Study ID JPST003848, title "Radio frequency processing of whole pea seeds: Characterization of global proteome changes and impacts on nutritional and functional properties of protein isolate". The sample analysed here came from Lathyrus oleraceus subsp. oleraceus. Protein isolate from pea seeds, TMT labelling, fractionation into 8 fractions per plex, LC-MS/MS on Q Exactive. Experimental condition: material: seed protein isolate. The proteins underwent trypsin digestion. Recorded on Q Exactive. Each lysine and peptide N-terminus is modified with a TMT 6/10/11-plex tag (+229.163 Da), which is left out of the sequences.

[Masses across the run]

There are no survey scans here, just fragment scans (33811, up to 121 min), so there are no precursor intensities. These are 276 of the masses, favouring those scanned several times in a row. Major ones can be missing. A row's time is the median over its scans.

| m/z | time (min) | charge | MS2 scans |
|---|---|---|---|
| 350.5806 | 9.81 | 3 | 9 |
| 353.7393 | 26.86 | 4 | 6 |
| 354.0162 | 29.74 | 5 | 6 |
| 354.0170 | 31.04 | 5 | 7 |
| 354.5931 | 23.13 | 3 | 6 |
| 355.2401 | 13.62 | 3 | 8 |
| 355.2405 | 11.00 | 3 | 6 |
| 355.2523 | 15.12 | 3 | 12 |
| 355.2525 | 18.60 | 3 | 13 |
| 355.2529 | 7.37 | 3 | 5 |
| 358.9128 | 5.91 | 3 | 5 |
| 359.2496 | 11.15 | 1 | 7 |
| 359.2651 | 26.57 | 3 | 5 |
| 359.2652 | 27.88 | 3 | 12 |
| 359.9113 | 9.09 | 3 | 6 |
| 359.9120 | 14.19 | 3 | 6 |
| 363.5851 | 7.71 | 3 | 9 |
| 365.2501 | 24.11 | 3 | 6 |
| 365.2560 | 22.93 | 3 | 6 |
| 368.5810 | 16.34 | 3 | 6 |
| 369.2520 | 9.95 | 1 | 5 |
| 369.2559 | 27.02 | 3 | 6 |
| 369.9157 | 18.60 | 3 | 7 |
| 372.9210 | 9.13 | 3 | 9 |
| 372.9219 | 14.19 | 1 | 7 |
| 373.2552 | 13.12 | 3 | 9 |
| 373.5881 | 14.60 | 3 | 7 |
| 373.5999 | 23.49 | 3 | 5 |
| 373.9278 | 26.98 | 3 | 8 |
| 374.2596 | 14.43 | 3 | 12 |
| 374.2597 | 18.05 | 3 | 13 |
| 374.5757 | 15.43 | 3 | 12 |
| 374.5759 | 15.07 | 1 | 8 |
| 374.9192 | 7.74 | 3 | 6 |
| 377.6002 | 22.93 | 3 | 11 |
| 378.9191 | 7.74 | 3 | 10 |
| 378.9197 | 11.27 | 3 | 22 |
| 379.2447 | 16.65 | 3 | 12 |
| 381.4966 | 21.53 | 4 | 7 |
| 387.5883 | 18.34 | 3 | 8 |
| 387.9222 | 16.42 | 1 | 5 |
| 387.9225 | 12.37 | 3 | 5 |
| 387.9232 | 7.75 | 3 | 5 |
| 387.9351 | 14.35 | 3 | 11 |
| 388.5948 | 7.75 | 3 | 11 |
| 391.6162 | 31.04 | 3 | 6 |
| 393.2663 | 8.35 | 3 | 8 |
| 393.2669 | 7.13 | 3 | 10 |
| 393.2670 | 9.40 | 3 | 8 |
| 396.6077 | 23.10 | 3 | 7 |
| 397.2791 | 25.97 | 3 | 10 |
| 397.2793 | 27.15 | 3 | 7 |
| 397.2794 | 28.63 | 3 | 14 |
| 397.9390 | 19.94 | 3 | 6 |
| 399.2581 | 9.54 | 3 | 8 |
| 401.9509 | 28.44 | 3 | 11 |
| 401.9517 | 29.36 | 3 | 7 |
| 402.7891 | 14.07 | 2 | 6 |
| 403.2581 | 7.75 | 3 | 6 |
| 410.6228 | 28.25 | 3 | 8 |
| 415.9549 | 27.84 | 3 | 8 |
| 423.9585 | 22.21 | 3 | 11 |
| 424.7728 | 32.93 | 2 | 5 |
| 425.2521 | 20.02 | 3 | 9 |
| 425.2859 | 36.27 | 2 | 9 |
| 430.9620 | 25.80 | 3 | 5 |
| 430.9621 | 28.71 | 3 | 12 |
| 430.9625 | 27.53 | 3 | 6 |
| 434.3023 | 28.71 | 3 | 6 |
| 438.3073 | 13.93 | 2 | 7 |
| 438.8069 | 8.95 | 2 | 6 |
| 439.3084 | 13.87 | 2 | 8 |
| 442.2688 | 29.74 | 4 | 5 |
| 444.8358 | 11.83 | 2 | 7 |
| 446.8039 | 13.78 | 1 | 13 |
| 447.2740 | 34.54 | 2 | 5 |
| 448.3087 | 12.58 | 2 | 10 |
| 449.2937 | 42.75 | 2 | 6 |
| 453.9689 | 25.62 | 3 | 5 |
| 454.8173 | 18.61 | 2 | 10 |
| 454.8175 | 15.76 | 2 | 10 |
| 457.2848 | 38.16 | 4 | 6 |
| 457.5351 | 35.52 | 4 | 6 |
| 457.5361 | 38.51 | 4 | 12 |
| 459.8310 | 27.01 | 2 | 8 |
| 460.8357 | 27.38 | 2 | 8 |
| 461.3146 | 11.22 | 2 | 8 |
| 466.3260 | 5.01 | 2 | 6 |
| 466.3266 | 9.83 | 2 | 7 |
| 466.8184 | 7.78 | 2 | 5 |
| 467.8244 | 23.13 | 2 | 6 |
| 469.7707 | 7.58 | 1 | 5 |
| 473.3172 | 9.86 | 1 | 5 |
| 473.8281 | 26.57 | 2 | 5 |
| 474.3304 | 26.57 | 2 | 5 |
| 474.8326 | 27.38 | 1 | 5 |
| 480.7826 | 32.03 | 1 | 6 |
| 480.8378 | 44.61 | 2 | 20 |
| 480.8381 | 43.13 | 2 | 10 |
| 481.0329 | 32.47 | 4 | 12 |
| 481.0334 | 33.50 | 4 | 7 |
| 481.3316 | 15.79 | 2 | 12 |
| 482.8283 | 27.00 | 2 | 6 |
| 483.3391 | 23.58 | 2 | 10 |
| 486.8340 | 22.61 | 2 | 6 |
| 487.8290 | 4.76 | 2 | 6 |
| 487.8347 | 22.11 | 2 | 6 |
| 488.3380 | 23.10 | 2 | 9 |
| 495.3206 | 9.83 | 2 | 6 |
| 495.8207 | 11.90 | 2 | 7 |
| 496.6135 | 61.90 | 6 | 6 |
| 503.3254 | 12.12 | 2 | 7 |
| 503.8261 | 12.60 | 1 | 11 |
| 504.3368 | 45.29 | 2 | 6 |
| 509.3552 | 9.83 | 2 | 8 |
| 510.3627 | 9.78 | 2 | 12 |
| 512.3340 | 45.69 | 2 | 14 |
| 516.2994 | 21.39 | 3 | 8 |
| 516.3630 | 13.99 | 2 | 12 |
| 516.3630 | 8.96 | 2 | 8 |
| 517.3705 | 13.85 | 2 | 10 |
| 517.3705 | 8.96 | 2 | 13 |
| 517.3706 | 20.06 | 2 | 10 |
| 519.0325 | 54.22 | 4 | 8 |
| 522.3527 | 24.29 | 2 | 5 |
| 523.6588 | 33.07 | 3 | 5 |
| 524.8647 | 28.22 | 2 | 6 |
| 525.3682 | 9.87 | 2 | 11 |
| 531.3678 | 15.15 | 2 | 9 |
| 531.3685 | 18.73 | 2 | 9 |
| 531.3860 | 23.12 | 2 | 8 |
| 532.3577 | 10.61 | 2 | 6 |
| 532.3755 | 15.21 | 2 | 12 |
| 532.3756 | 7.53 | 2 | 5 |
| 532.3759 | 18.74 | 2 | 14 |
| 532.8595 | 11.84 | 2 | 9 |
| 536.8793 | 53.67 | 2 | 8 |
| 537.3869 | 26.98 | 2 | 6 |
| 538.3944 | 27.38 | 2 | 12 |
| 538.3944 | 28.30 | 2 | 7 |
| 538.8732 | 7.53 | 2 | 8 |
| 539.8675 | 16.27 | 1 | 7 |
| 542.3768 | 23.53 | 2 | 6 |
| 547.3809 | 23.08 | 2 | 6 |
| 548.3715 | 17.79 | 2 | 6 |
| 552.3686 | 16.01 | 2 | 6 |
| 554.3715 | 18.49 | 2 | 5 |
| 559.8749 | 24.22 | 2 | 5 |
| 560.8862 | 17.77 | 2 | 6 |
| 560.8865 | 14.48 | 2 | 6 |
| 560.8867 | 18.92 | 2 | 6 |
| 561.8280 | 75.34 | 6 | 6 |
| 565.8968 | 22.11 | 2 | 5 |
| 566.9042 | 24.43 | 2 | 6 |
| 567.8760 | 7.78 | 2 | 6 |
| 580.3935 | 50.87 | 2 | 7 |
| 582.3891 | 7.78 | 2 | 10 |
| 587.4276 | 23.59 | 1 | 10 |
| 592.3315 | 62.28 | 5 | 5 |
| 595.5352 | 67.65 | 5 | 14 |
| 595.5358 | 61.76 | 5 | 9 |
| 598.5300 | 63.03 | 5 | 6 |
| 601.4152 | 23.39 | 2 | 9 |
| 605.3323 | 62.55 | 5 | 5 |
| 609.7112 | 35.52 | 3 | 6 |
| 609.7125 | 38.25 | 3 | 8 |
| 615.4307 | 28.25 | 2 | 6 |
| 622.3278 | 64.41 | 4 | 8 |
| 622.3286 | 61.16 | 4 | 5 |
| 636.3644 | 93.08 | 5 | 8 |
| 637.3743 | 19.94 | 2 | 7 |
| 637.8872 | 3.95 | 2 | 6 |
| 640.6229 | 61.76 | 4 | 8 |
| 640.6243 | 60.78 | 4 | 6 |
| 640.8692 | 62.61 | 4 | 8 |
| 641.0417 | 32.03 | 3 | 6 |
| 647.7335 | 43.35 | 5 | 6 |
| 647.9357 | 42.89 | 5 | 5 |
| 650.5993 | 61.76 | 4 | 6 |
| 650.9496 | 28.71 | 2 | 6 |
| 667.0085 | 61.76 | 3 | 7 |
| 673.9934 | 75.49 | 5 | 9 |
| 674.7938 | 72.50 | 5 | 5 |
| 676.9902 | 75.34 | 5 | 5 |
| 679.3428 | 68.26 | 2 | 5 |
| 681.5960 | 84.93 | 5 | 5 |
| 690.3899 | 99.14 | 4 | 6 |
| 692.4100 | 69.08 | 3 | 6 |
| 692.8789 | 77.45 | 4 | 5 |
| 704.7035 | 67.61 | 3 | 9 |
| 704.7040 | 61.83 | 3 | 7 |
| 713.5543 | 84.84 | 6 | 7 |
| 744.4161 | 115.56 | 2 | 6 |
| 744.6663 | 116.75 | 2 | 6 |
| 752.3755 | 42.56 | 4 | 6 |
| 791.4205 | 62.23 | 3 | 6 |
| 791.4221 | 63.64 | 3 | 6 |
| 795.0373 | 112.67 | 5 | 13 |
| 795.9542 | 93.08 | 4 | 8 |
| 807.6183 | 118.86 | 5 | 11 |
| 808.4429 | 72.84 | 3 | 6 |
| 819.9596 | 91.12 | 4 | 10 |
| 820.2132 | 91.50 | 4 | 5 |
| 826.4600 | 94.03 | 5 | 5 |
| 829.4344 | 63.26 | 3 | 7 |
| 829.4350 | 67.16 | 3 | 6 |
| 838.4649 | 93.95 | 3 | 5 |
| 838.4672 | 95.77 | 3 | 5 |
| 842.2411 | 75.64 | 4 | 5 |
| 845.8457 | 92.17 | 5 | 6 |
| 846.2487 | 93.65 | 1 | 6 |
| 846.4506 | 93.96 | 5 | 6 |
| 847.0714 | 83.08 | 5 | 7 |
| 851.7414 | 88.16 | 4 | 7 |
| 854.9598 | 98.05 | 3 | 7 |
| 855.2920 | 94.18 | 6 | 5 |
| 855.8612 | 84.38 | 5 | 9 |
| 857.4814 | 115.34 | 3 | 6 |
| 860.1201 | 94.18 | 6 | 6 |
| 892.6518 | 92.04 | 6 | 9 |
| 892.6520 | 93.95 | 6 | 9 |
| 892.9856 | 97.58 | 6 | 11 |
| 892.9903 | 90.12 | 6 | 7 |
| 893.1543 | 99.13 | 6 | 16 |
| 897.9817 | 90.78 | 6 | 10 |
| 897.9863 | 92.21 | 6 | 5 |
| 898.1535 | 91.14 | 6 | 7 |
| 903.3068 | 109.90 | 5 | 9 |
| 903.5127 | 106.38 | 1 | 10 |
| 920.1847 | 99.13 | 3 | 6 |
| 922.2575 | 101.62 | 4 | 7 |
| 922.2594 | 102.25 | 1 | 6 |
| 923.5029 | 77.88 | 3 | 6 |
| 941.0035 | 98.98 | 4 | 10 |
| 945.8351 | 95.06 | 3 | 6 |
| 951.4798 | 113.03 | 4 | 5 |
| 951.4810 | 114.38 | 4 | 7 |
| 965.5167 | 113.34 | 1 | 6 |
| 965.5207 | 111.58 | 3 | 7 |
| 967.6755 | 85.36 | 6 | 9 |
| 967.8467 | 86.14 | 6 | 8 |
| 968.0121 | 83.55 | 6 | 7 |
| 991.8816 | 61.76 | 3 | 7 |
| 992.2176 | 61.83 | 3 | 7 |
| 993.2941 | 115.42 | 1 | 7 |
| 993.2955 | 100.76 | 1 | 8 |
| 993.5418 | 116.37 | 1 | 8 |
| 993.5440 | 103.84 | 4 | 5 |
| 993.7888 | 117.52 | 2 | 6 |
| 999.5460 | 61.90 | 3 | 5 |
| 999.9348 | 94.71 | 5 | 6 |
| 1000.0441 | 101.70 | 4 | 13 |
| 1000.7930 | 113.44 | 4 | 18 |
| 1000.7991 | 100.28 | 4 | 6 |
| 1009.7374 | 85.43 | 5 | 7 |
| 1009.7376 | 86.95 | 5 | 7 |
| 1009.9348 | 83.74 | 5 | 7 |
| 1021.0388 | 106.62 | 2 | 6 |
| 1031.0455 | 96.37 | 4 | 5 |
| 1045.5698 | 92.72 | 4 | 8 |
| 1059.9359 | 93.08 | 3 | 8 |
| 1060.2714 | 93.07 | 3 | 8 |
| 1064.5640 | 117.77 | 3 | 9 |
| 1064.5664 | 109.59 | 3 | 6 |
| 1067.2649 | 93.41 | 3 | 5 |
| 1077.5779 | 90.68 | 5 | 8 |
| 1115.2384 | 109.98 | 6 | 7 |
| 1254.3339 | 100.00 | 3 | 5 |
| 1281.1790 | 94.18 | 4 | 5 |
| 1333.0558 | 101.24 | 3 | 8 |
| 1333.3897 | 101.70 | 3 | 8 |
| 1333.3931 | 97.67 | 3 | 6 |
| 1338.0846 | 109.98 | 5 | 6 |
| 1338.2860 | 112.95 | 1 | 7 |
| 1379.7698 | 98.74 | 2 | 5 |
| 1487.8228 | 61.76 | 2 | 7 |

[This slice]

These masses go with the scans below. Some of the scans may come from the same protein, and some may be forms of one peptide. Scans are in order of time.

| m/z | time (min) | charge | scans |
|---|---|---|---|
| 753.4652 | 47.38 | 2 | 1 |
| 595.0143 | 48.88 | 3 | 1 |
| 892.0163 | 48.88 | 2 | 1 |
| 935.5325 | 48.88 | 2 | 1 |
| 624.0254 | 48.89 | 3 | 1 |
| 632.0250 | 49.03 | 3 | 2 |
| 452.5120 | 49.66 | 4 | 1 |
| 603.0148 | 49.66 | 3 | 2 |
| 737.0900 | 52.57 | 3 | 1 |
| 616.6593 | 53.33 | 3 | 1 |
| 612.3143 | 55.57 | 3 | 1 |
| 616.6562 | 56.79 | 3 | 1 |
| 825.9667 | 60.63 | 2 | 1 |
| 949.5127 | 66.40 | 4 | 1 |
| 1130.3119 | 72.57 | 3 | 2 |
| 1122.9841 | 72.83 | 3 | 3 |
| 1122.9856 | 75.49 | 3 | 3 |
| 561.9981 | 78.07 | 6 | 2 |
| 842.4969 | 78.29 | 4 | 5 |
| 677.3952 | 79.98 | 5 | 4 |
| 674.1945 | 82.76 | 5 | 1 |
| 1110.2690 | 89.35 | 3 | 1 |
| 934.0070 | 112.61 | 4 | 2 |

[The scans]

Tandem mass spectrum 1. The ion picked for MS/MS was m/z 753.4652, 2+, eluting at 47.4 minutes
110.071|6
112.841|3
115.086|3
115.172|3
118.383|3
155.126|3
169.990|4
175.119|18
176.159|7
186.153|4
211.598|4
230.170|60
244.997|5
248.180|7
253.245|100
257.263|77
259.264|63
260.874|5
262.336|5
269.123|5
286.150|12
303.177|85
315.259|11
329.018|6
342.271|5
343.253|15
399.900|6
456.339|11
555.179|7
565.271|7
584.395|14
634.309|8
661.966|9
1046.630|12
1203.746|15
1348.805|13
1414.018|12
Marked peaks: 175.119 = y1; 303.177 = y2; 565.271 = y4; 343.253 = b1; 456.339 = b2; 584.395 = b3; 1203.746 = b6; 286.150 = y2-NH3; 315.259 = a1; 230.170 = tag ion
Assignment: LLQKFDQR (high, 99%)

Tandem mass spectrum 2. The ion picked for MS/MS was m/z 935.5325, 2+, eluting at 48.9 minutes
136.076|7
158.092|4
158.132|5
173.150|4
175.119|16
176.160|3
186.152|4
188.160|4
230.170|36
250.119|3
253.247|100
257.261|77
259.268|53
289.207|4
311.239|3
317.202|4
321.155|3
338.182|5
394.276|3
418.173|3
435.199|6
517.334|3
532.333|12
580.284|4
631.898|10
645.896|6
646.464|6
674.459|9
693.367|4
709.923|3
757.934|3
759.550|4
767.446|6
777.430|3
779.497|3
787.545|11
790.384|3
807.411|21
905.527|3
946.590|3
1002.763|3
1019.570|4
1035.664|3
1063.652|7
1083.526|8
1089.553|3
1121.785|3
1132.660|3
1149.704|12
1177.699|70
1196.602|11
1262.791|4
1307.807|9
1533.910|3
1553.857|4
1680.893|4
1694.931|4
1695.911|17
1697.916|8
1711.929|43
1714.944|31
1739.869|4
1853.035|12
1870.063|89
Marked peaks: 175.119 = y1; 338.182 = y2; 580.284 = y4; 693.367 = y5; 807.411 = y6; 1083.526 = y8; 1196.602 = y9; 1553.857 = y10; 777.430 = y10++; 317.202 = b1; 674.459 = b2; 787.545 = b3; 1063.652 = b5; 532.333 = b5++; 1177.699 = b6; 645.896 = b7++; 709.923 = b8++; 158.092 = y1-NH3; 321.155 = y2-NH3; 435.199 = y3-NH3; 790.384 = y6-NH3; 757.934 = b9-H2O++; 289.207 = a1; 646.464 = a2; 759.550 = a3; 1035.664 = a5; 1149.704 = a6; 1870.063 = p; 136.076 = imm. Y; 230.170 = tag ion
Assignment: SKIFENLQNYR (high, 99%)

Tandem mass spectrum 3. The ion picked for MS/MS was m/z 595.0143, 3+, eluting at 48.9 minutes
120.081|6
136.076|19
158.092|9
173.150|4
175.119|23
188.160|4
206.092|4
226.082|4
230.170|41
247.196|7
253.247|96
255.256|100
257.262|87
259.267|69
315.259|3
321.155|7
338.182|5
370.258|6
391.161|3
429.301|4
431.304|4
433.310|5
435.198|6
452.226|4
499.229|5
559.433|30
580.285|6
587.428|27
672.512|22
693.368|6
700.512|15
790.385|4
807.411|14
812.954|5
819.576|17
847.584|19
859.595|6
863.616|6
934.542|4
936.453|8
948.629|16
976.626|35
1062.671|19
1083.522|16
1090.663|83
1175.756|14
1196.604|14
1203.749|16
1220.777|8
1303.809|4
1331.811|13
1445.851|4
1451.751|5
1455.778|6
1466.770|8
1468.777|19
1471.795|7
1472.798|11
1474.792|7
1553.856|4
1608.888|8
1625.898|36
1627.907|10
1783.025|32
Relative to scan 2, the neutral mass is about 87.03 Da lighter. Shared peaks include scan 2's y1, y2, y4, y5, y6, y8 and y9. Moved by the same mass: that scan's b2 to 587.428 (b1 here), b3 to 700.512 (b2 here), b5 to 976.626 (b4 here), b6 to 1090.663 (b5 here).
Marked peaks: 175.119 = y1; 338.182 = y2; 452.226 = y3; 580.285 = y4; 693.368 = y5; 807.411 = y6; 936.453 = y7; 1083.522 = y8; 1196.604 = y9; 587.428 = b1; 700.512 = b2; 847.584 = b3; 976.626 = b4; 1090.663 = b5; 1203.749 = b6; 1331.811 = b7; 1445.851 = b8; 158.092 = y1-NH3; 321.155 = y2-NH3; 435.198 = y3-NH3; 790.385 = y6-NH3; 559.433 = a1; 672.512 = a2; 948.629 = a4; 1062.671 = a5; 1175.756 = a6; 1303.809 = a7; 1783.025 = p; 391.161 = int. FEN; 120.081 = imm. F; 136.076 = imm. Y; 230.170 = tag ion
Assignment: KIFENLQNYR (high, 99%)

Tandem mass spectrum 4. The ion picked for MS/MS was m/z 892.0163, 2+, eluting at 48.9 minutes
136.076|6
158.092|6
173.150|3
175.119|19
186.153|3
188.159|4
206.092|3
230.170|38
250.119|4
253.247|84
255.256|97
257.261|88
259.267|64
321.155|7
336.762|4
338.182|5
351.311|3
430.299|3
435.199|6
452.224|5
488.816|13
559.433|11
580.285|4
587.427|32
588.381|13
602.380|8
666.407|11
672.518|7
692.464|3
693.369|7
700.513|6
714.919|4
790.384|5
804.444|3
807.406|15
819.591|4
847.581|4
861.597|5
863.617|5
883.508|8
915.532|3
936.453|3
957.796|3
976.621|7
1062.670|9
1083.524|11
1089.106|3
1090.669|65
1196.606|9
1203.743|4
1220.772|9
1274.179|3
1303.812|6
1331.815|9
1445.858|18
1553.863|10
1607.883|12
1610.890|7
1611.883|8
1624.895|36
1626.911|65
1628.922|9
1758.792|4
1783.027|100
Same neutral mass as scan 3, at another charge and at about the same time. The peaks in common include that scan's y2, y3, y4, y5, y6, y7, y8 and y9.
Marked peaks: 175.119 = y1; 338.182 = y2; 452.224 = y3; 580.285 = y4; 693.369 = y5; 807.406 = y6; 936.453 = y7; 1083.524 = y8; 1196.606 = y9; 587.427 = b1; 700.513 = b2; 847.581 = b3; 976.621 = b4; 1090.669 = b5; 1203.743 = b6; 602.380 = b6++; 1331.815 = b7; 666.407 = b7++; 1445.858 = b8; 158.092 = y1-NH3; 321.155 = y2-NH3; 435.199 = y3-NH3; 790.384 = y6-NH3; 714.919 = b8-NH3++; 559.433 = a1; 672.518 = a2; 819.591 = a3; 1062.670 = a5; 1303.812 = a7; 883.508 = p-NH3++; 1783.027 = p; 136.076 = imm. Y; 230.170 = tag ion
Assignment: KIFENLQNYR (high, 99%)

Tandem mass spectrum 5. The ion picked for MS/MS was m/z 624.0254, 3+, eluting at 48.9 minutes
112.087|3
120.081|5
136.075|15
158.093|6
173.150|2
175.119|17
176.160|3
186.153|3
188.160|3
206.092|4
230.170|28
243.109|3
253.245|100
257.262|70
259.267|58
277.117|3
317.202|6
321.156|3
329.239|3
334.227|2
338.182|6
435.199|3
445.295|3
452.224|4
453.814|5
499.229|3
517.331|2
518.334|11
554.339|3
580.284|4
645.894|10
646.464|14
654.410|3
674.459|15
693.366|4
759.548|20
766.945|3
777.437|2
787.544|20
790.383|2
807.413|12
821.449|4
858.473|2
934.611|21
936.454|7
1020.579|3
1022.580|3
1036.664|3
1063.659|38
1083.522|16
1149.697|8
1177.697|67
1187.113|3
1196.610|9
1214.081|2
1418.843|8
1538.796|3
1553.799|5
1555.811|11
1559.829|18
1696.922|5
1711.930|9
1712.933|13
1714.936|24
Same neutral mass as scan 2, in a different charge state and at about the same time. Shared peaks include that scan's y1, y2, y4, y5, y6, y8, y9 and y10++.
Marked peaks: 175.119 = y1; 338.182 = y2; 452.224 = y3; 580.284 = y4; 693.366 = y5; 807.413 = y6; 936.454 = y7; 1083.522 = y8; 1196.610 = y9; 777.437 = y10++; 317.202 = b1; 674.459 = b2; 787.544 = b3; 934.611 = b4; 1063.659 = b5; 1177.697 = b6; 645.894 = b7++; 1418.843 = b8; 766.945 = b9++; 158.093 = y1-NH3; 321.156 = y2-NH3; 435.199 = y3-NH3; 790.383 = y6-NH3; 646.464 = a2; 759.548 = a3; 1149.697 = a6; 243.109 = int. QN; 277.117 = int. FE; 112.087 = imm. R-NH3; 120.081 = imm. F; 136.075 = imm. Y; 230.170 = tag ion
Assignment: SKIFENLQNYR (high, 99%)

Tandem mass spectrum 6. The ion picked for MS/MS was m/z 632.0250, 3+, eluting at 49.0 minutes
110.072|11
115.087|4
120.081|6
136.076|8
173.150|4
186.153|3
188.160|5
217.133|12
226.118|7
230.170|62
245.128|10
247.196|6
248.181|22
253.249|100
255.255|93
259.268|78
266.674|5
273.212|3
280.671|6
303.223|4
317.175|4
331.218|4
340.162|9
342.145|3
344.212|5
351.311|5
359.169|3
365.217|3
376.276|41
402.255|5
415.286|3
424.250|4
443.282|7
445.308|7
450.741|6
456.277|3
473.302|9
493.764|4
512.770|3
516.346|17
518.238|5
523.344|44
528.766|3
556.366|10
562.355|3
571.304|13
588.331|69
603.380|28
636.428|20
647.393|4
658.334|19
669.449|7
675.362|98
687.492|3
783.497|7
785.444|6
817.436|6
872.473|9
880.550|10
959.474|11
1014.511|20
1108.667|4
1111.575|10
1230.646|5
Marked peaks: 376.276 = y1; 523.344 = y2; 636.428 = y3; 783.497 = y4; 880.550 = y5; 473.302 = b2; 280.671 = b3++; 675.362 = b4; 450.741 = b6++; 1014.511 = b7; 1111.575 = b8; 456.277 = b2-NH3; 658.334 = b4-NH3; 445.308 = a2; 340.162 = int. PQN; 359.169 = int. RSD; 120.081 = imm. F; 230.170 = tag ion
Assignment: SRSDPQNPFIFK (high, 99%)

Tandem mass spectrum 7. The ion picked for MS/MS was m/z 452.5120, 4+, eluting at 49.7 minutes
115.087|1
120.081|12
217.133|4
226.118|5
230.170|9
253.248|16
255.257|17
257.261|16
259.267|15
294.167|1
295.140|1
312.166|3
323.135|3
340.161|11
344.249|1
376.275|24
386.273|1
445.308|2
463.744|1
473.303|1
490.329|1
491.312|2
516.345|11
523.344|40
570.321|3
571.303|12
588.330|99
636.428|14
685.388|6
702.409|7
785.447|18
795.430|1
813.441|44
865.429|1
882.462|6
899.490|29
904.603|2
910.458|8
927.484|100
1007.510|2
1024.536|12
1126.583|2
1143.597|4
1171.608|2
Compared with scan 6, this peptide measures about 87.03 Da lighter. The peaks in common include scan 6's y1, y2 and y3. Moved by the same mass: scan 6's b2 to 386.273 (b1 here), b4 to 588.330 (b3 here), b7 to 927.484 (b6 here), b8 to 1024.536 (b7 here).
Marked peaks: 376.275 = y1; 523.344 = y2; 636.428 = y3; 386.273 = b1; 473.303 = b2; 588.330 = b3; 685.388 = b4; 813.441 = b5; 927.484 = b6; 1024.536 = b7; 1171.608 = b8; 570.321 = b3-H2O; 571.303 = b3-NH3; 795.430 = b5-H2O; 910.458 = b6-NH3; 1007.510 = b7-NH3; 445.308 = a2; 785.447 = a5; 899.490 = a6; 226.118 = int. PQ; 340.161 = int. PQN; 120.081 = imm. F; 230.170 = tag ion
Assignment: RSDPQNPFIFK (high, 99%)

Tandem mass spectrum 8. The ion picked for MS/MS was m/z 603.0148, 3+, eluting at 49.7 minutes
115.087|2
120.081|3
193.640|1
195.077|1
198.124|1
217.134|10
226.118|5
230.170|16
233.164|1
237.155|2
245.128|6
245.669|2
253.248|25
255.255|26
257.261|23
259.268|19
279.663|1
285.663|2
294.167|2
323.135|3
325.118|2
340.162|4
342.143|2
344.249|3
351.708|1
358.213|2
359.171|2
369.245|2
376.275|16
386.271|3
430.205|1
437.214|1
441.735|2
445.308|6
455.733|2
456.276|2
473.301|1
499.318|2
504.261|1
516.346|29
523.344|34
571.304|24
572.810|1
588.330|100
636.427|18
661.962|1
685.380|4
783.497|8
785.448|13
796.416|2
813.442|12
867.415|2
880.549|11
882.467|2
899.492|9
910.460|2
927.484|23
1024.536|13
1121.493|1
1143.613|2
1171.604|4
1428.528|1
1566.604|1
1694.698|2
Same neutral mass as scan 7, in a different charge state and at about the same time. Recurring here: scan 7's b4, b5, b6, b7, b8, y1, y2 and y3.
Marked peaks: 376.275 = y1; 523.344 = y2; 636.427 = y3; 783.497 = y4; 880.549 = y5; 386.271 = b1; 193.640 = b1++; 473.301 = b2; 237.155 = b2++; 588.330 = b3; 685.380 = b4; 813.442 = b5; 927.484 = b6; 1024.536 = b7; 1171.604 = b8; 456.276 = b2-NH3; 571.304 = b3-NH3; 285.663 = b3-H2O++; 796.416 = b5-NH3; 910.460 = b6-NH3; 455.733 = b6-NH3++; 504.261 = b7-NH3++; 445.308 = a2; 785.448 = a5; 899.492 = a6; 1143.613 = a8; 198.124 = int. PQ-CO; 217.134 = int. PF-CO; 226.118 = int. PQ; 245.128 = int. PF; 340.162 = int. PQN; 358.213 = int. PFI; 359.171 = int. NPF; 437.214 = int. PQNP; 120.081 = imm. F; 230.170 = tag ion
Assignment: RSDPQNPFIFK (high, 99%)

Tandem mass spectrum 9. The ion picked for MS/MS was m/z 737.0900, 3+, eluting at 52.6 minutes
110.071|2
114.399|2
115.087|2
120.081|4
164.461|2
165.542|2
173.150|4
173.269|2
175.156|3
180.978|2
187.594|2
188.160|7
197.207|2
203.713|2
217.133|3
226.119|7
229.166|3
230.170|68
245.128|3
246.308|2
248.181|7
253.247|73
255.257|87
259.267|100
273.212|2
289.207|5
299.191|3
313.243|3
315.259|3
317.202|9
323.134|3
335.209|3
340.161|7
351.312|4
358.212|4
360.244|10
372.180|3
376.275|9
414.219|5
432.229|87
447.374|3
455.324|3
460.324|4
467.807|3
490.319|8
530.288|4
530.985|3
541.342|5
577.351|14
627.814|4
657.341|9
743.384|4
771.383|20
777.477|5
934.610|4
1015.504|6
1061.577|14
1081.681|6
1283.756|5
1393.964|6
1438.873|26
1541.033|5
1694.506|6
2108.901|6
Marked peaks: 376.275 = y1; 490.319 = y2; 577.351 = y3; 934.610 = y4; 467.807 = y4++; 1081.681 = y5; 541.342 = y5++; 1438.873 = y8; 317.202 = b1; 432.229 = b2; 657.341 = b4; 771.383 = b5; 1015.504 = b7; 414.219 = b2-H2O; 289.207 = a1; 743.384 = a5; 340.161 = int. PQN; 358.212 = int. PFI; 120.081 = imm. F; 230.170 = tag ion
Assignment: SDPQNPFIFKSNK (high, 99%)

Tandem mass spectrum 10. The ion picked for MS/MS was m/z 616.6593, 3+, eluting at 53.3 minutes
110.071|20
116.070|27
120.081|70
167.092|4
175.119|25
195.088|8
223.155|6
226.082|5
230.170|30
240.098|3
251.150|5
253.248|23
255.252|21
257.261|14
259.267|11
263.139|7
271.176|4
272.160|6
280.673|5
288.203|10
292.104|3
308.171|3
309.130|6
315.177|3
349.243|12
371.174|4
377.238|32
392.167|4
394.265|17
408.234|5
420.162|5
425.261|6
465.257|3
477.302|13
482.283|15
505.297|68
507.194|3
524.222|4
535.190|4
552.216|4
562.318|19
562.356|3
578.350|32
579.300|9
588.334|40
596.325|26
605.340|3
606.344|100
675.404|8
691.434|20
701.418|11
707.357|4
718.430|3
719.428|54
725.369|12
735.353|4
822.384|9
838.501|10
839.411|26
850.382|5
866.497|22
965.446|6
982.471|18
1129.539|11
Marked peaks: 175.119 = y1; 288.203 = y2; 425.261 = y3; 482.283 = y4; 596.325 = y5; 725.369 = y6; 839.411 = y7; 982.471 = y8; 1129.539 = y9; 377.238 = b1; 505.297 = b2; 606.344 = b3; 719.428 = b4; 866.497 = b5; 271.176 = y2-NH3; 408.234 = y3-NH3; 465.257 = y4-NH3; 579.300 = y5-NH3; 707.357 = y6-H2O; 822.384 = y7-NH3; 965.446 = y8-NH3; 588.334 = b3-H2O; 701.418 = b4-H2O; 349.243 = a1; 477.302 = a2; 578.350 = a3; 691.434 = a4; 838.501 = a5; 167.092 = int. GH-CO; 195.088 = int. GH; 223.155 = int. HI-CO; 251.150 = int. HI; 308.171 = int. GHI; 309.130 = int. NGH; 110.071 = imm. H; 120.081 = imm. F; 230.170 = tag ion
Assignment: FQTLFE[Methyl]NENGHIR (fairly high, 90%)

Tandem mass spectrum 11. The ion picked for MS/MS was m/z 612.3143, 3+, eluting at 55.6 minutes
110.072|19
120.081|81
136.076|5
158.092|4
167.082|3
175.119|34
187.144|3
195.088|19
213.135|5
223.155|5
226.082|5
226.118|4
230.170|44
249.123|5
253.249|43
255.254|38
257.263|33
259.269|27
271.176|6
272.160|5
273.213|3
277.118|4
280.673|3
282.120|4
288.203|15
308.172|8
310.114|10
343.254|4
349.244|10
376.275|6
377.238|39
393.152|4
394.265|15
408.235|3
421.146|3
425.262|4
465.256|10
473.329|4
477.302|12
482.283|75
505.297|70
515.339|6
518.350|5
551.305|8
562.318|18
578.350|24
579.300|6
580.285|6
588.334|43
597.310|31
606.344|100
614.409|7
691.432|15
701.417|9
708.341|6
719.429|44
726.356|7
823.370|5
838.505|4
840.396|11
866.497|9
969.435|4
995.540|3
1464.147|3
Against scan 10, this peptide measures about 13.04 Da lighter. Shared peaks include that scan's b2, b3, b4, b5, y1, y2, y3 and y4. Moved by the same mass: that scan's y8 to 969.435.
Marked peaks: 175.119 = y1; 288.203 = y2; 425.262 = y3; 213.135 = y3++; 482.283 = y4; 597.310 = y5; 726.356 = y6; 840.396 = y7; 969.435 = y8; 377.238 = b1; 505.297 = b2; 606.344 = b3; 719.429 = b4; 866.497 = b5; 995.540 = b6; 158.092 = y1-NH3; 271.176 = y2-NH3; 408.235 = y3-NH3; 465.256 = y4-NH3; 580.285 = y5-NH3; 708.341 = y6-H2O; 823.370 = y7-NH3; 588.334 = b3-H2O; 701.417 = b4-H2O; 349.244 = a1; 477.302 = a2; 578.350 = a3; 691.432 = a4; 838.505 = a5; 195.088 = int. GH; 249.123 = int. FE-CO; 277.118 = int. FE; 308.172 = int. GHI; 310.114 = int. N[Deamidated]GH; 110.072 = imm. H; 120.081 = imm. F; 230.170 = tag ion
Assignment: FQTLFENEN[Deamidated]GHIR (high, 99%)

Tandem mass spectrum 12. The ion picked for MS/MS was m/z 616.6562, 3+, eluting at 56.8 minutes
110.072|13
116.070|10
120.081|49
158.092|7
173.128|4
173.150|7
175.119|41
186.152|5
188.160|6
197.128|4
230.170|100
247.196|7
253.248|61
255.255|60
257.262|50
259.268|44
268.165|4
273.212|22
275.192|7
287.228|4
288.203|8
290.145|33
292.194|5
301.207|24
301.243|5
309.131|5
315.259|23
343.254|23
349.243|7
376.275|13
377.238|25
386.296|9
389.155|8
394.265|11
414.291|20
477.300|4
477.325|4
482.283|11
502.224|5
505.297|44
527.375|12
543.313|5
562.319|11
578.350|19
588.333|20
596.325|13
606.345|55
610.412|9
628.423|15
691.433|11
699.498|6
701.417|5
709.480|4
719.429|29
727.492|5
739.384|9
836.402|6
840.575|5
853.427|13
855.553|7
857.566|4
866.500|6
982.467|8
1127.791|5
The same precursor as scan 10, but 3 min later. A modification may sit on another residue here, which would move the fragments between the two sites. Recurring here: scan 10's b3, b4, b5, y1, y2, y4, y5 and y8.
Marked peaks: 175.119 = y1; 288.203 = y2; 482.283 = y4; 596.325 = y5; 739.384 = y6; 853.427 = y7; 982.467 = y8; 377.238 = b1; 505.297 = b2; 606.345 = b3; 719.429 = b4; 866.500 = b5; 158.092 = y1-NH3; 836.402 = y7-NH3; 588.333 = b3-H2O; 701.417 = b4-H2O; 349.243 = a1; 477.300 = a2; 578.350 = a3; 691.433 = a4; 309.131 = int. NGH; 110.072 = imm. H; 120.081 = imm. F; 230.170 = tag ion
Assignment: FQTLFENE[Methyl]NGHIR (fairly high, 90%)

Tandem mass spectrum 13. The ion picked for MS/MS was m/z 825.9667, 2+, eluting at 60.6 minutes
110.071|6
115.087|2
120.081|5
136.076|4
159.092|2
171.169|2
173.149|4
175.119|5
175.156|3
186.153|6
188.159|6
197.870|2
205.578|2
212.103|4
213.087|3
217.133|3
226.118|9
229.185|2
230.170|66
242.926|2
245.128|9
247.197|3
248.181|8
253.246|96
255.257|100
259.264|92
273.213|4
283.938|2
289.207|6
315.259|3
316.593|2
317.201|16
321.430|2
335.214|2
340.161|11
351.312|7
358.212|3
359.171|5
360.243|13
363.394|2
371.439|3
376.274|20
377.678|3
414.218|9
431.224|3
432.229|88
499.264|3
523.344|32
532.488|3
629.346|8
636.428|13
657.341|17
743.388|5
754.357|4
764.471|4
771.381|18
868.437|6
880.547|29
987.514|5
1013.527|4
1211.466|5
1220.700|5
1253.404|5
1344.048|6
Against scan 7, this peptide measures about 156.10 Da lighter. Shared peaks include scan 7's y1, y2 and y3. Shifted by that mass: that scan's b2 to 317.201 (b1 here), b3 to 432.229 (b2 here), b5 to 657.341 (b4 here), b6 to 771.381 (b5 here), b7 to 868.437 (b6 here).
Marked peaks: 376.274 = y1; 523.344 = y2; 636.428 = y3; 880.547 = y5; 317.201 = b1; 432.229 = b2; 657.341 = b4; 771.381 = b5; 868.437 = b6; 414.218 = b2-H2O; 754.357 = b5-NH3; 289.207 = a1; 629.346 = a4; 743.388 = a5; 340.161 = int. PQN; 358.212 = int. PFI; 359.171 = int. NPF; 120.081 = imm. F; 230.170 = tag ion
Assignment: SDPQNPFIFK (high, 99%)

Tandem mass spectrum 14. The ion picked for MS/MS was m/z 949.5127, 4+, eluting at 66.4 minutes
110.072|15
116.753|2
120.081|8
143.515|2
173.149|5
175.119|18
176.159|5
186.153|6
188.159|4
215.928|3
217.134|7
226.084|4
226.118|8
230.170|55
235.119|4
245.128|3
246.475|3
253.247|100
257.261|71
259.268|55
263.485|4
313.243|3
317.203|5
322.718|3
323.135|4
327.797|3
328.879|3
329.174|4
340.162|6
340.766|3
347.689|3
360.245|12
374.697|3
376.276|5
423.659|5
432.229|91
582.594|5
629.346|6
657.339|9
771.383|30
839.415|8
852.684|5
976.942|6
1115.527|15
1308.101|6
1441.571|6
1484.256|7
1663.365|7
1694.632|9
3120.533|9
Compared with scan 9, this peptide measures about 1585.77 Da heavier. Recurring here: scan 9's b1, b2, b4 and b5.
Marked peaks: 175.119 = y1; 839.415 = y7; 1115.527 = y9; 317.203 = b1; 432.229 = b2; 657.339 = b4; 771.383 = b5; 629.346 = a4; 340.162 = int. PQN; 110.072 = imm. H; 120.081 = imm. F; 230.170 = tag ion
Assignment: SDPQNPFIFKSNKFQTLFENENGHIR (fairly high, 90%)

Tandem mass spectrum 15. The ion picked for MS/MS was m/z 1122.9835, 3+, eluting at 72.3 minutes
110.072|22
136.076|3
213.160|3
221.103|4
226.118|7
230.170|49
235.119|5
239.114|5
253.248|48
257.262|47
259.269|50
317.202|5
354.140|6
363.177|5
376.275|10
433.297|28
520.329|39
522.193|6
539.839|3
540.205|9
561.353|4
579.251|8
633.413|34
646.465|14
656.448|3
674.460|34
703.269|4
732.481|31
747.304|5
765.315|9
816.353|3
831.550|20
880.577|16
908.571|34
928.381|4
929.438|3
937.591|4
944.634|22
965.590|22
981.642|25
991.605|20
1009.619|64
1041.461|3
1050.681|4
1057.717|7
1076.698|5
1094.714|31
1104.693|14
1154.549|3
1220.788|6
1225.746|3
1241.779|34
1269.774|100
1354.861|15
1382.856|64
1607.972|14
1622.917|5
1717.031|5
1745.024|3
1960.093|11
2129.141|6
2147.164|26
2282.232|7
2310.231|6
Marked peaks: 376.275 = y1; 433.297 = y2; 520.329 = y3; 633.413 = y4; 732.481 = y5; 831.550 = y6; 944.634 = y7; 1057.717 = y8; 1220.788 = y9; 1622.917 = y13; 317.202 = b1; 674.460 = b2; 908.571 = b4; 1009.619 = b5; 1269.774 = b7; 1382.856 = b8; 1607.972 = b10; 1745.024 = b11; 2147.164 = b15; 2310.231 = b16; 656.448 = b2-H2O; 991.605 = b5-H2O; 1104.693 = b6-H2O; 2129.141 = b15-H2O; 646.465 = a2; 880.577 = a4; 1241.779 = a7; 1354.861 = a8; 1717.031 = a11; 2282.232 = a16; 213.160 = int. LV; 221.103 = int. HT-H2O; 226.118 = int. PQ; 235.119 = int. PH; 239.114 = int. HT; 354.140 = int. HTD; 363.177 = int. PQH; 579.251 = int. PQHTD; 110.072 = imm. H; 136.076 = imm. Y; 230.170 = tag ion
Assignment: SKPHTIFLPQHTDADYILVVLSGK (high, 99%)

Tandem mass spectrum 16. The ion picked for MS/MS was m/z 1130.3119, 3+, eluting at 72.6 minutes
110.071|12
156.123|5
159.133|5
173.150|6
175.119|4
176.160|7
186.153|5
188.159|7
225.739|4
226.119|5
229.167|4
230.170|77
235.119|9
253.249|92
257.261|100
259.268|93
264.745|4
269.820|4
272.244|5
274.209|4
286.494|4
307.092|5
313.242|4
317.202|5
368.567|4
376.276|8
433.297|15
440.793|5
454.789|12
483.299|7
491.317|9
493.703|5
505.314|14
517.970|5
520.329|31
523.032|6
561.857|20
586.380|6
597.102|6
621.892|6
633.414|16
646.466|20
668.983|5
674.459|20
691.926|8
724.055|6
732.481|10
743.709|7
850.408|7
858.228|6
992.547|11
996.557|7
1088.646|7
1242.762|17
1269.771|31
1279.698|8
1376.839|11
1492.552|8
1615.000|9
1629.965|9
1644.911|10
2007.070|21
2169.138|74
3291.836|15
Relative to scan 15, this peptide measures about 21.99 Da heavier. Recurring here: scan 15's b1, b2, b7, y1, y2, y3, y4 and y5. Moved by the same mass: that scan's b15 to 2169.138, y13 to 1644.911.
Marked peaks: 376.276 = y1; 433.297 = y2; 520.329 = y3; 633.414 = y4; 732.481 = y5; 1644.911 = y13; 2007.070 = y16; 317.202 = b1; 674.459 = b2; 454.789 = b4++; 505.314 = b5++; 561.857 = b6++; 1269.771 = b7; 691.926 = b8++; 2169.138 = b15; 1279.698 = b18++; 646.466 = a2; 110.071 = imm. H; 230.170 = tag ion
Assignment: SKPHTIFLPQHTDADYILVVLSGK with a sodium ion in place of a proton (+21.982 Da) (unlocalised) (fairly high, 90%)

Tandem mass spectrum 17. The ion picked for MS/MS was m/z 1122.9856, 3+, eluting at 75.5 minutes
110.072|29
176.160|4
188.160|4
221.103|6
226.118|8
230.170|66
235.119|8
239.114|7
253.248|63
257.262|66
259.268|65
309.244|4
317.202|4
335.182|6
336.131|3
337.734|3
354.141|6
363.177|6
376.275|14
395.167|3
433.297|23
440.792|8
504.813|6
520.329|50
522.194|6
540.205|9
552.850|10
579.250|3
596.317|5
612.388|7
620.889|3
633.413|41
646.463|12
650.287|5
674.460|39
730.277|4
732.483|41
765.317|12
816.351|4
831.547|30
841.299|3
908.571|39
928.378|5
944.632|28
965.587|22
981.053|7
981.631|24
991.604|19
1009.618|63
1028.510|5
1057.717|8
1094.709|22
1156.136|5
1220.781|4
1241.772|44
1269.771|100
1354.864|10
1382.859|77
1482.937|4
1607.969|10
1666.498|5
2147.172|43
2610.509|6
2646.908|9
Same precursor as scan 15, but 3 min later. Shared peaks include scan 15's y2, y3, y4, y5, y6, y7, y8 and y9.
Marked peaks: 376.275 = y1; 433.297 = y2; 520.329 = y3; 633.413 = y4; 732.483 = y5; 831.547 = y6; 944.632 = y7; 1057.717 = y8; 1220.781 = y9; 317.202 = b1; 674.460 = b2; 337.734 = b2++; 908.571 = b4; 1009.618 = b5; 1269.771 = b7; 1382.859 = b8; 1607.969 = b10; 981.053 = b13++; 2147.172 = b15; 991.604 = b5-H2O; 552.850 = b6-H2O++; 646.463 = a2; 981.631 = a5; 1241.772 = a7; 1354.864 = a8; 221.103 = int. HT-H2O; 226.118 = int. PQ; 235.119 = int. PH; 239.114 = int. HT; 336.131 = int. HTD-H2O; 354.141 = int. HTD; 363.177 = int. PQH; 579.250 = int. PQHTD; 596.317 = int. PHTIF; 650.287 = int. PQHTDA; 110.072 = imm. H; 230.170 = tag ion
Assignment: SKPHTIFLPQHTDADYILVVLSGK (high, 99%)

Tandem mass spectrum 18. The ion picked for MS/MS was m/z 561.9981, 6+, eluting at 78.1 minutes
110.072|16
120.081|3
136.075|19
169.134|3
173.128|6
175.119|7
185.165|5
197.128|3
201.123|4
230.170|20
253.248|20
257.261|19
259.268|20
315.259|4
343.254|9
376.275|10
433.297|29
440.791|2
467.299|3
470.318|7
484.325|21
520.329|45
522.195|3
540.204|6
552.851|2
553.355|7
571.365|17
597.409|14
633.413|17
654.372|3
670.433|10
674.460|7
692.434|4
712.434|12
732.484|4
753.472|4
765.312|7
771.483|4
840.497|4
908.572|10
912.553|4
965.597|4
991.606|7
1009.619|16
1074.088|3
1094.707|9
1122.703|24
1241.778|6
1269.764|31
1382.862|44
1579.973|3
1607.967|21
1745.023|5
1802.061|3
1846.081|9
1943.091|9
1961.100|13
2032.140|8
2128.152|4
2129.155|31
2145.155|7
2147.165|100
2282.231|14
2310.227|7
Same neutral mass as scan 17, at another charge, but 3 min later. Recurring here: that scan's b8, b10, b15, y1, y2, y3, y4 and y5.
Marked peaks: 376.275 = y1; 433.297 = y2; 520.329 = y3; 633.413 = y4; 732.484 = y5; 674.460 = b2; 908.572 = b4; 1009.619 = b5; 1122.703 = b6; 1269.764 = b7; 1382.862 = b8; 1607.967 = b10; 1745.023 = b11; 1846.081 = b12; 1961.100 = b13; 654.372 = b13+++; 2032.140 = b14; 2147.165 = b15; 1074.088 = b15++; 2310.227 = b16; 991.606 = b5-H2O; 552.851 = b6-H2O++; 1943.091 = b13-H2O; 2129.155 = b15-H2O; 1094.707 = a6; 1241.778 = a7; 1579.973 = a10; 2282.231 = a16; 173.128 = int. LS-CO; 201.123 = int. LS; 110.072 = imm. H; 120.081 = imm. F; 136.075 = imm. Y; 230.170 = tag ion
Assignment: SKPHTIFLPQHTDADYILVVLSGK (high, 99%)

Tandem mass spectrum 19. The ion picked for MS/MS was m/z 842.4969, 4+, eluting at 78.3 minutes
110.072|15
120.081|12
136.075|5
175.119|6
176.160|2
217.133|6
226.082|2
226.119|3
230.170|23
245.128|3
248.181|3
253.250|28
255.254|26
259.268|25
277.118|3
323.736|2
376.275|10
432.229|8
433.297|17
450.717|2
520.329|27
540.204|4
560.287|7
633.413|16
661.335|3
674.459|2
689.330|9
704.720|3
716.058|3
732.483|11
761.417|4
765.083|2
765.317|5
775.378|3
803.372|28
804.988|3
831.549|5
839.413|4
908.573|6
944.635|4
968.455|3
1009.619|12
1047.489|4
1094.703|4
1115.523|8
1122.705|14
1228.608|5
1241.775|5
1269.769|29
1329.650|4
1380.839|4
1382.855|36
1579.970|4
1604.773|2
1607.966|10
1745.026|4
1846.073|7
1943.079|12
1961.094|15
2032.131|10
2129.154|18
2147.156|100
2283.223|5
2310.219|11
The same neutral mass as scan 18, at another charge and at about the same time. Shared peaks include scan 18's b14, b15, b16, y1, y2, y3, y4 and y5.
Marked peaks: 376.275 = y1; 433.297 = y2; 520.329 = y3; 633.413 = y4; 732.483 = y5; 831.549 = y6; 944.635 = y7; 674.459 = b2; 908.573 = b4; 1009.619 = b5; 1122.705 = b6; 1269.769 = b7; 1382.855 = b8; 1607.966 = b10; 1745.026 = b11; 1846.073 = b12; 1961.094 = b13; 2032.131 = b14; 2147.156 = b15; 2310.219 = b16; 1943.079 = b13-H2O; 2129.154 = b15-H2O; 1094.703 = a6; 1241.775 = a7; 1579.970 = a10; 226.119 = int. PQ; 110.072 = imm. H; 120.081 = imm. F; 136.075 = imm. Y; 230.170 = tag ion
Assignment: SKPHTIFLPQHTDADYILVVLSGK (fairly high, 90%)
Likely also present: SDQENPFIFESNQFQTLFENENGHIR (4+, m/z 843.16): 175.119 = y1; 432.229 = b2; 560.287 = b3; 689.330 = b4; 803.372 = b5; 839.413 = y7; 968.455 = y8; 1047.489 = b7; 1115.523 = y9; 1228.608 = y10; 1329.650 = y11; 1604.773 = y13

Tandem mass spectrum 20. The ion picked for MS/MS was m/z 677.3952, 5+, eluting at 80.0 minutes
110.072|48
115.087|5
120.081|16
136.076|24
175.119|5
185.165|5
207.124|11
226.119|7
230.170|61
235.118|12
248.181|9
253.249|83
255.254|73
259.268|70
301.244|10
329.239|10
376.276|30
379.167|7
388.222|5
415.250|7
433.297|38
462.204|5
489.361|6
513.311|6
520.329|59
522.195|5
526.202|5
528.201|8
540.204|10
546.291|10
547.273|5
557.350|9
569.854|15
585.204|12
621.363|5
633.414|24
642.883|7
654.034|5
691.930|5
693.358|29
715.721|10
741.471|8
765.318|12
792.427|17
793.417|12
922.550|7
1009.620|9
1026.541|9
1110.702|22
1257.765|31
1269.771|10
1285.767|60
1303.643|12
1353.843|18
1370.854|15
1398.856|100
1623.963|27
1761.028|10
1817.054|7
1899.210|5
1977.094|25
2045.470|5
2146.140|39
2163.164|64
Marked peaks: 376.276 = y1; 433.297 = y2; 520.329 = y3; 633.414 = y4; 513.311 = b5++; 569.854 = b6++; 1285.767 = b7; 1398.856 = b8; 1623.963 = b10; 1761.028 = b11; 621.363 = b12+++; 1977.094 = b13; 2163.164 = b15; 2146.140 = b15-NH3; 1257.765 = a7; 1370.854 = a8; 226.119 = int. PQ; 110.072 = imm. H; 120.081 = imm. F; 136.076 = imm. Y; 230.170 = tag ion
Assignment: SKPH[Oxidation]TIFLPQHTDADYILVVLSGK (low, 45%); alternatively SKP[Oxidation]HTIFLPQHTDADYILVVLSGK (very low, 30%)

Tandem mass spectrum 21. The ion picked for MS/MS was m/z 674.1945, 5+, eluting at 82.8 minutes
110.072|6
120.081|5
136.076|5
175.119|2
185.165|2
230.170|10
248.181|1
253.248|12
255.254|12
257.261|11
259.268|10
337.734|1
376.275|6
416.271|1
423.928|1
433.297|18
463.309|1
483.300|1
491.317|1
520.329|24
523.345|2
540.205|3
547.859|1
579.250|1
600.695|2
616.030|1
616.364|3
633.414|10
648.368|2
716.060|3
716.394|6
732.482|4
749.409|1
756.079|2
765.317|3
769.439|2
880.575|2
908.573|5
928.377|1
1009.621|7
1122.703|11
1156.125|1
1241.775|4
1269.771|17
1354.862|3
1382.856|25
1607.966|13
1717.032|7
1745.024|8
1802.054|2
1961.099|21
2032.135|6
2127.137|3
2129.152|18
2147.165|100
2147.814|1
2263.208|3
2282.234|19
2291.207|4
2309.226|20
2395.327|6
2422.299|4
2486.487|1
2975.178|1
Same neutral mass as scan 17, in a different charge state, but 7 min later. Shared peaks include that scan's b8, b10, b15, y1, y2, y3, y4 and y5.
Marked peaks: 376.275 = y1; 433.297 = y2; 520.329 = y3; 633.414 = y4; 732.482 = y5; 337.734 = b2++; 908.573 = b4; 1009.621 = b5; 1122.703 = b6; 1269.771 = b7; 423.928 = b7+++; 1382.856 = b8; 1607.966 = b10; 1745.024 = b11; 616.030 = b12+++; 1961.099 = b13; 2032.135 = b14; 2147.165 = b15; 716.394 = b15+++; 2129.152 = b15-H2O; 880.575 = a4; 1241.775 = a7; 1354.862 = a8; 1717.032 = a11; 579.250 = int. PQHTD; 110.072 = imm. H; 120.081 = imm. F; 136.076 = imm. Y; 230.170 = tag ion
Assignment: SKPHTIFLPQHTDADYILVVLSGK (high, 99%)

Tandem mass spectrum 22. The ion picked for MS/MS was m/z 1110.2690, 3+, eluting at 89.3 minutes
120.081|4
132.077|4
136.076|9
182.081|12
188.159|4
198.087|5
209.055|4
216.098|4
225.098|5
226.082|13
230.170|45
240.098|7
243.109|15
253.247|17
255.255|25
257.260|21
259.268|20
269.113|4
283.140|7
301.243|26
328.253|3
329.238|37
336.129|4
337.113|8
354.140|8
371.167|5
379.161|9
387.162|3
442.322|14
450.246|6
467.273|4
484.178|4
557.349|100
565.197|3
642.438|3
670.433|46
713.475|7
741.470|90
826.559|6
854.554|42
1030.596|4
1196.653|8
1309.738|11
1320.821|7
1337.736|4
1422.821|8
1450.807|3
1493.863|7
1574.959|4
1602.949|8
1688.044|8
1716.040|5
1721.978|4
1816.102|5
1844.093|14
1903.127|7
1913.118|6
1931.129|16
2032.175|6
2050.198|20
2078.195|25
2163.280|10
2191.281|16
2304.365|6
Marked peaks: 182.081 = y1; 269.113 = y2; 329.238 = b1; 442.322 = b2; 557.349 = b3; 670.433 = b4; 741.470 = b5; 854.554 = b6; 1320.821 = b10; 1602.949 = b13; 1716.040 = b14; 1844.093 = b15; 1931.129 = b16; 2078.195 = b17; 2191.281 = b18; 2304.365 = b19; 379.161 = y3-H2O; 1913.118 = b16-H2O; 1030.596 = b17-H2O++; 301.243 = a1; 642.438 = a4; 713.475 = a5; 826.559 = a6; 1574.959 = a13; 1688.044 = a14; 1816.102 = a15; 1903.127 = a16; 2050.198 = a17; 2163.280 = a18; 198.087 = int. QS-H2O; 216.098 = int. QS; 243.109 = int. NQ; 283.140 = int. PGQ; 371.167 = int. QNQ; 387.162 = int. SGNQ; 467.273 = int. PVNR; 120.081 = imm. F; 136.076 = imm. Y; 230.170 = tag ion
Assignment: VLDLAIPVNRPGQLQSFLLSGNQNQQSY (high, 99%)

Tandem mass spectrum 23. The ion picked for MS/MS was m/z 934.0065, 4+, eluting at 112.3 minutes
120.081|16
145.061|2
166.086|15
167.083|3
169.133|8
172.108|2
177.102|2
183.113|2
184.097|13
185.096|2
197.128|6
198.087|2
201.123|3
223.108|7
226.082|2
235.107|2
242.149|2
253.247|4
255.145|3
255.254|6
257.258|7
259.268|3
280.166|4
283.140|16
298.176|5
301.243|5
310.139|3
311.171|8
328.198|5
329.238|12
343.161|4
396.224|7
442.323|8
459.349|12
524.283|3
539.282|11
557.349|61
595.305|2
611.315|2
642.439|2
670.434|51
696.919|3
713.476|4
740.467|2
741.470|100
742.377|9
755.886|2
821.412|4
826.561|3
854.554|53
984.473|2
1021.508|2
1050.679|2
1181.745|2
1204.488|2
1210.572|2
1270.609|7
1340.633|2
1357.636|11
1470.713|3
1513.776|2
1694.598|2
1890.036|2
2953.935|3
Compared with scan 22, the neutral mass is about 404.21 Da heavier. Recurring here: scan 22's b1, b2, b3, b4, b5 and b6.
Marked peaks: 166.086 = y1; 223.108 = y2; 310.139 = y3; 329.238 = b1; 442.323 = b2; 557.349 = b3; 670.434 = b4; 741.470 = b5; 854.554 = b6; 1050.679 = b8; 301.243 = a1; 642.439 = a4; 713.476 = a5; 826.561 = a6; 145.061 = int. SG; 169.133 = int. PV-CO; 183.113 = int. LS-H2O; 197.128 = int. PV; 201.123 = int. LS; 235.107 = int. SF; 242.149 = int. QL; 283.140 = int. PGQ; 311.171 = int. PVN; 396.224 = int. PGQL; 524.283 = int. PGQLQ; 611.315 = int. PGQLQS; 120.081 = imm. F
Assignment: VLDLAIPVNRPGQLQSFLLSGNQNQQSYLSGF (fairly high, 90%)

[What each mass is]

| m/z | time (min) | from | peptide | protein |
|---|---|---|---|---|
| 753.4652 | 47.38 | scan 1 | LLQKFDQR | Vicilin (P13918) |
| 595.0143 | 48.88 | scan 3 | KIFENLQNYR | Vicilin (P13918) |
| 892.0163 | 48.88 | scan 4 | KIFENLQNYR | Vicilin (P13918) |
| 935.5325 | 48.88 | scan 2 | SKIFENLQNYR | Vicilin (P13918) |
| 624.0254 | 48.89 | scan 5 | SKIFENLQNYR | Vicilin (P13918) |
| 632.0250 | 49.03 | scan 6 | SRSDPQNPFIFK | Vicilin (P13918) |
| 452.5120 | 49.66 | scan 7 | RSDPQNPFIFK | Vicilin (P13918) |
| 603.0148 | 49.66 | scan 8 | RSDPQNPFIFK | Vicilin (P13918) |
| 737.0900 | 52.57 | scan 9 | SDPQNPFIFKSNK | Vicilin (P13918) |
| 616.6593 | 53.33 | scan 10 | FQTLFE[Methyl]NENGHIR | Vicilin (P13918) |
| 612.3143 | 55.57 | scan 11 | FQTLFENEN[Deamidated]GHIR | Vicilin (P13918) |
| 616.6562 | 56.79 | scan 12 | FQTLFENE[Methyl]NGHIR | Vicilin (P13918) |
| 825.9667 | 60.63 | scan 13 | SDPQNPFIFK | Vicilin (P13918) |
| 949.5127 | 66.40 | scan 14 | SDPQNPFIFKSNKFQTLFENENGHIR | Vicilin (P13918) |
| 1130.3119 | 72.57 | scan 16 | SKPHTIFLPQHTDADYILVVLSGK, carrying a sodium ion in place of a proton (+21.982 Da) at an undetermined site | Vicilin (P13918) |
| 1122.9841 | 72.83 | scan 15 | SKPHTIFLPQHTDADYILVVLSGK | Vicilin (P13918) |
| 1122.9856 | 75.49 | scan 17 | SKPHTIFLPQHTDADYILVVLSGK | Vicilin (P13918) |
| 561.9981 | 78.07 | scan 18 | SKPHTIFLPQHTDADYILVVLSGK | Vicilin (P13918) |
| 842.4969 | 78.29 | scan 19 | SKPHTIFLPQHTDADYILVVLSGK | Vicilin (P13918) |
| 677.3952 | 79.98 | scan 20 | SKPH[Oxidation]TIFLPQHTDADYILVVLSGK (only a guess) | Vicilin (P13918), if the peptide is right |
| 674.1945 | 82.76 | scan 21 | SKPHTIFLPQHTDADYILVVLSGK | Vicilin (P13918) |
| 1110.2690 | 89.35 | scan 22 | VLDLAIPVNRPGQLQSFLLSGNQNQQSY | a variant or close relative of Vicilin (P13918) |
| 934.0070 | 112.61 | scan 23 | VLDLAIPVNRPGQLQSFLLSGNQNQQSYLSGF | a variant or close relative of Vicilin (P13918) |

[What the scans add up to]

- Scans 1, 2, 3, 4, 5, 6, 7, 8, 9, 10, 11, 12, 13, 14, 15, 16, 17, 18, 19, 21, 22 and 23: 12 peptides of Vicilin (P13918) or of its close relatives. Scan 20 may belong here too.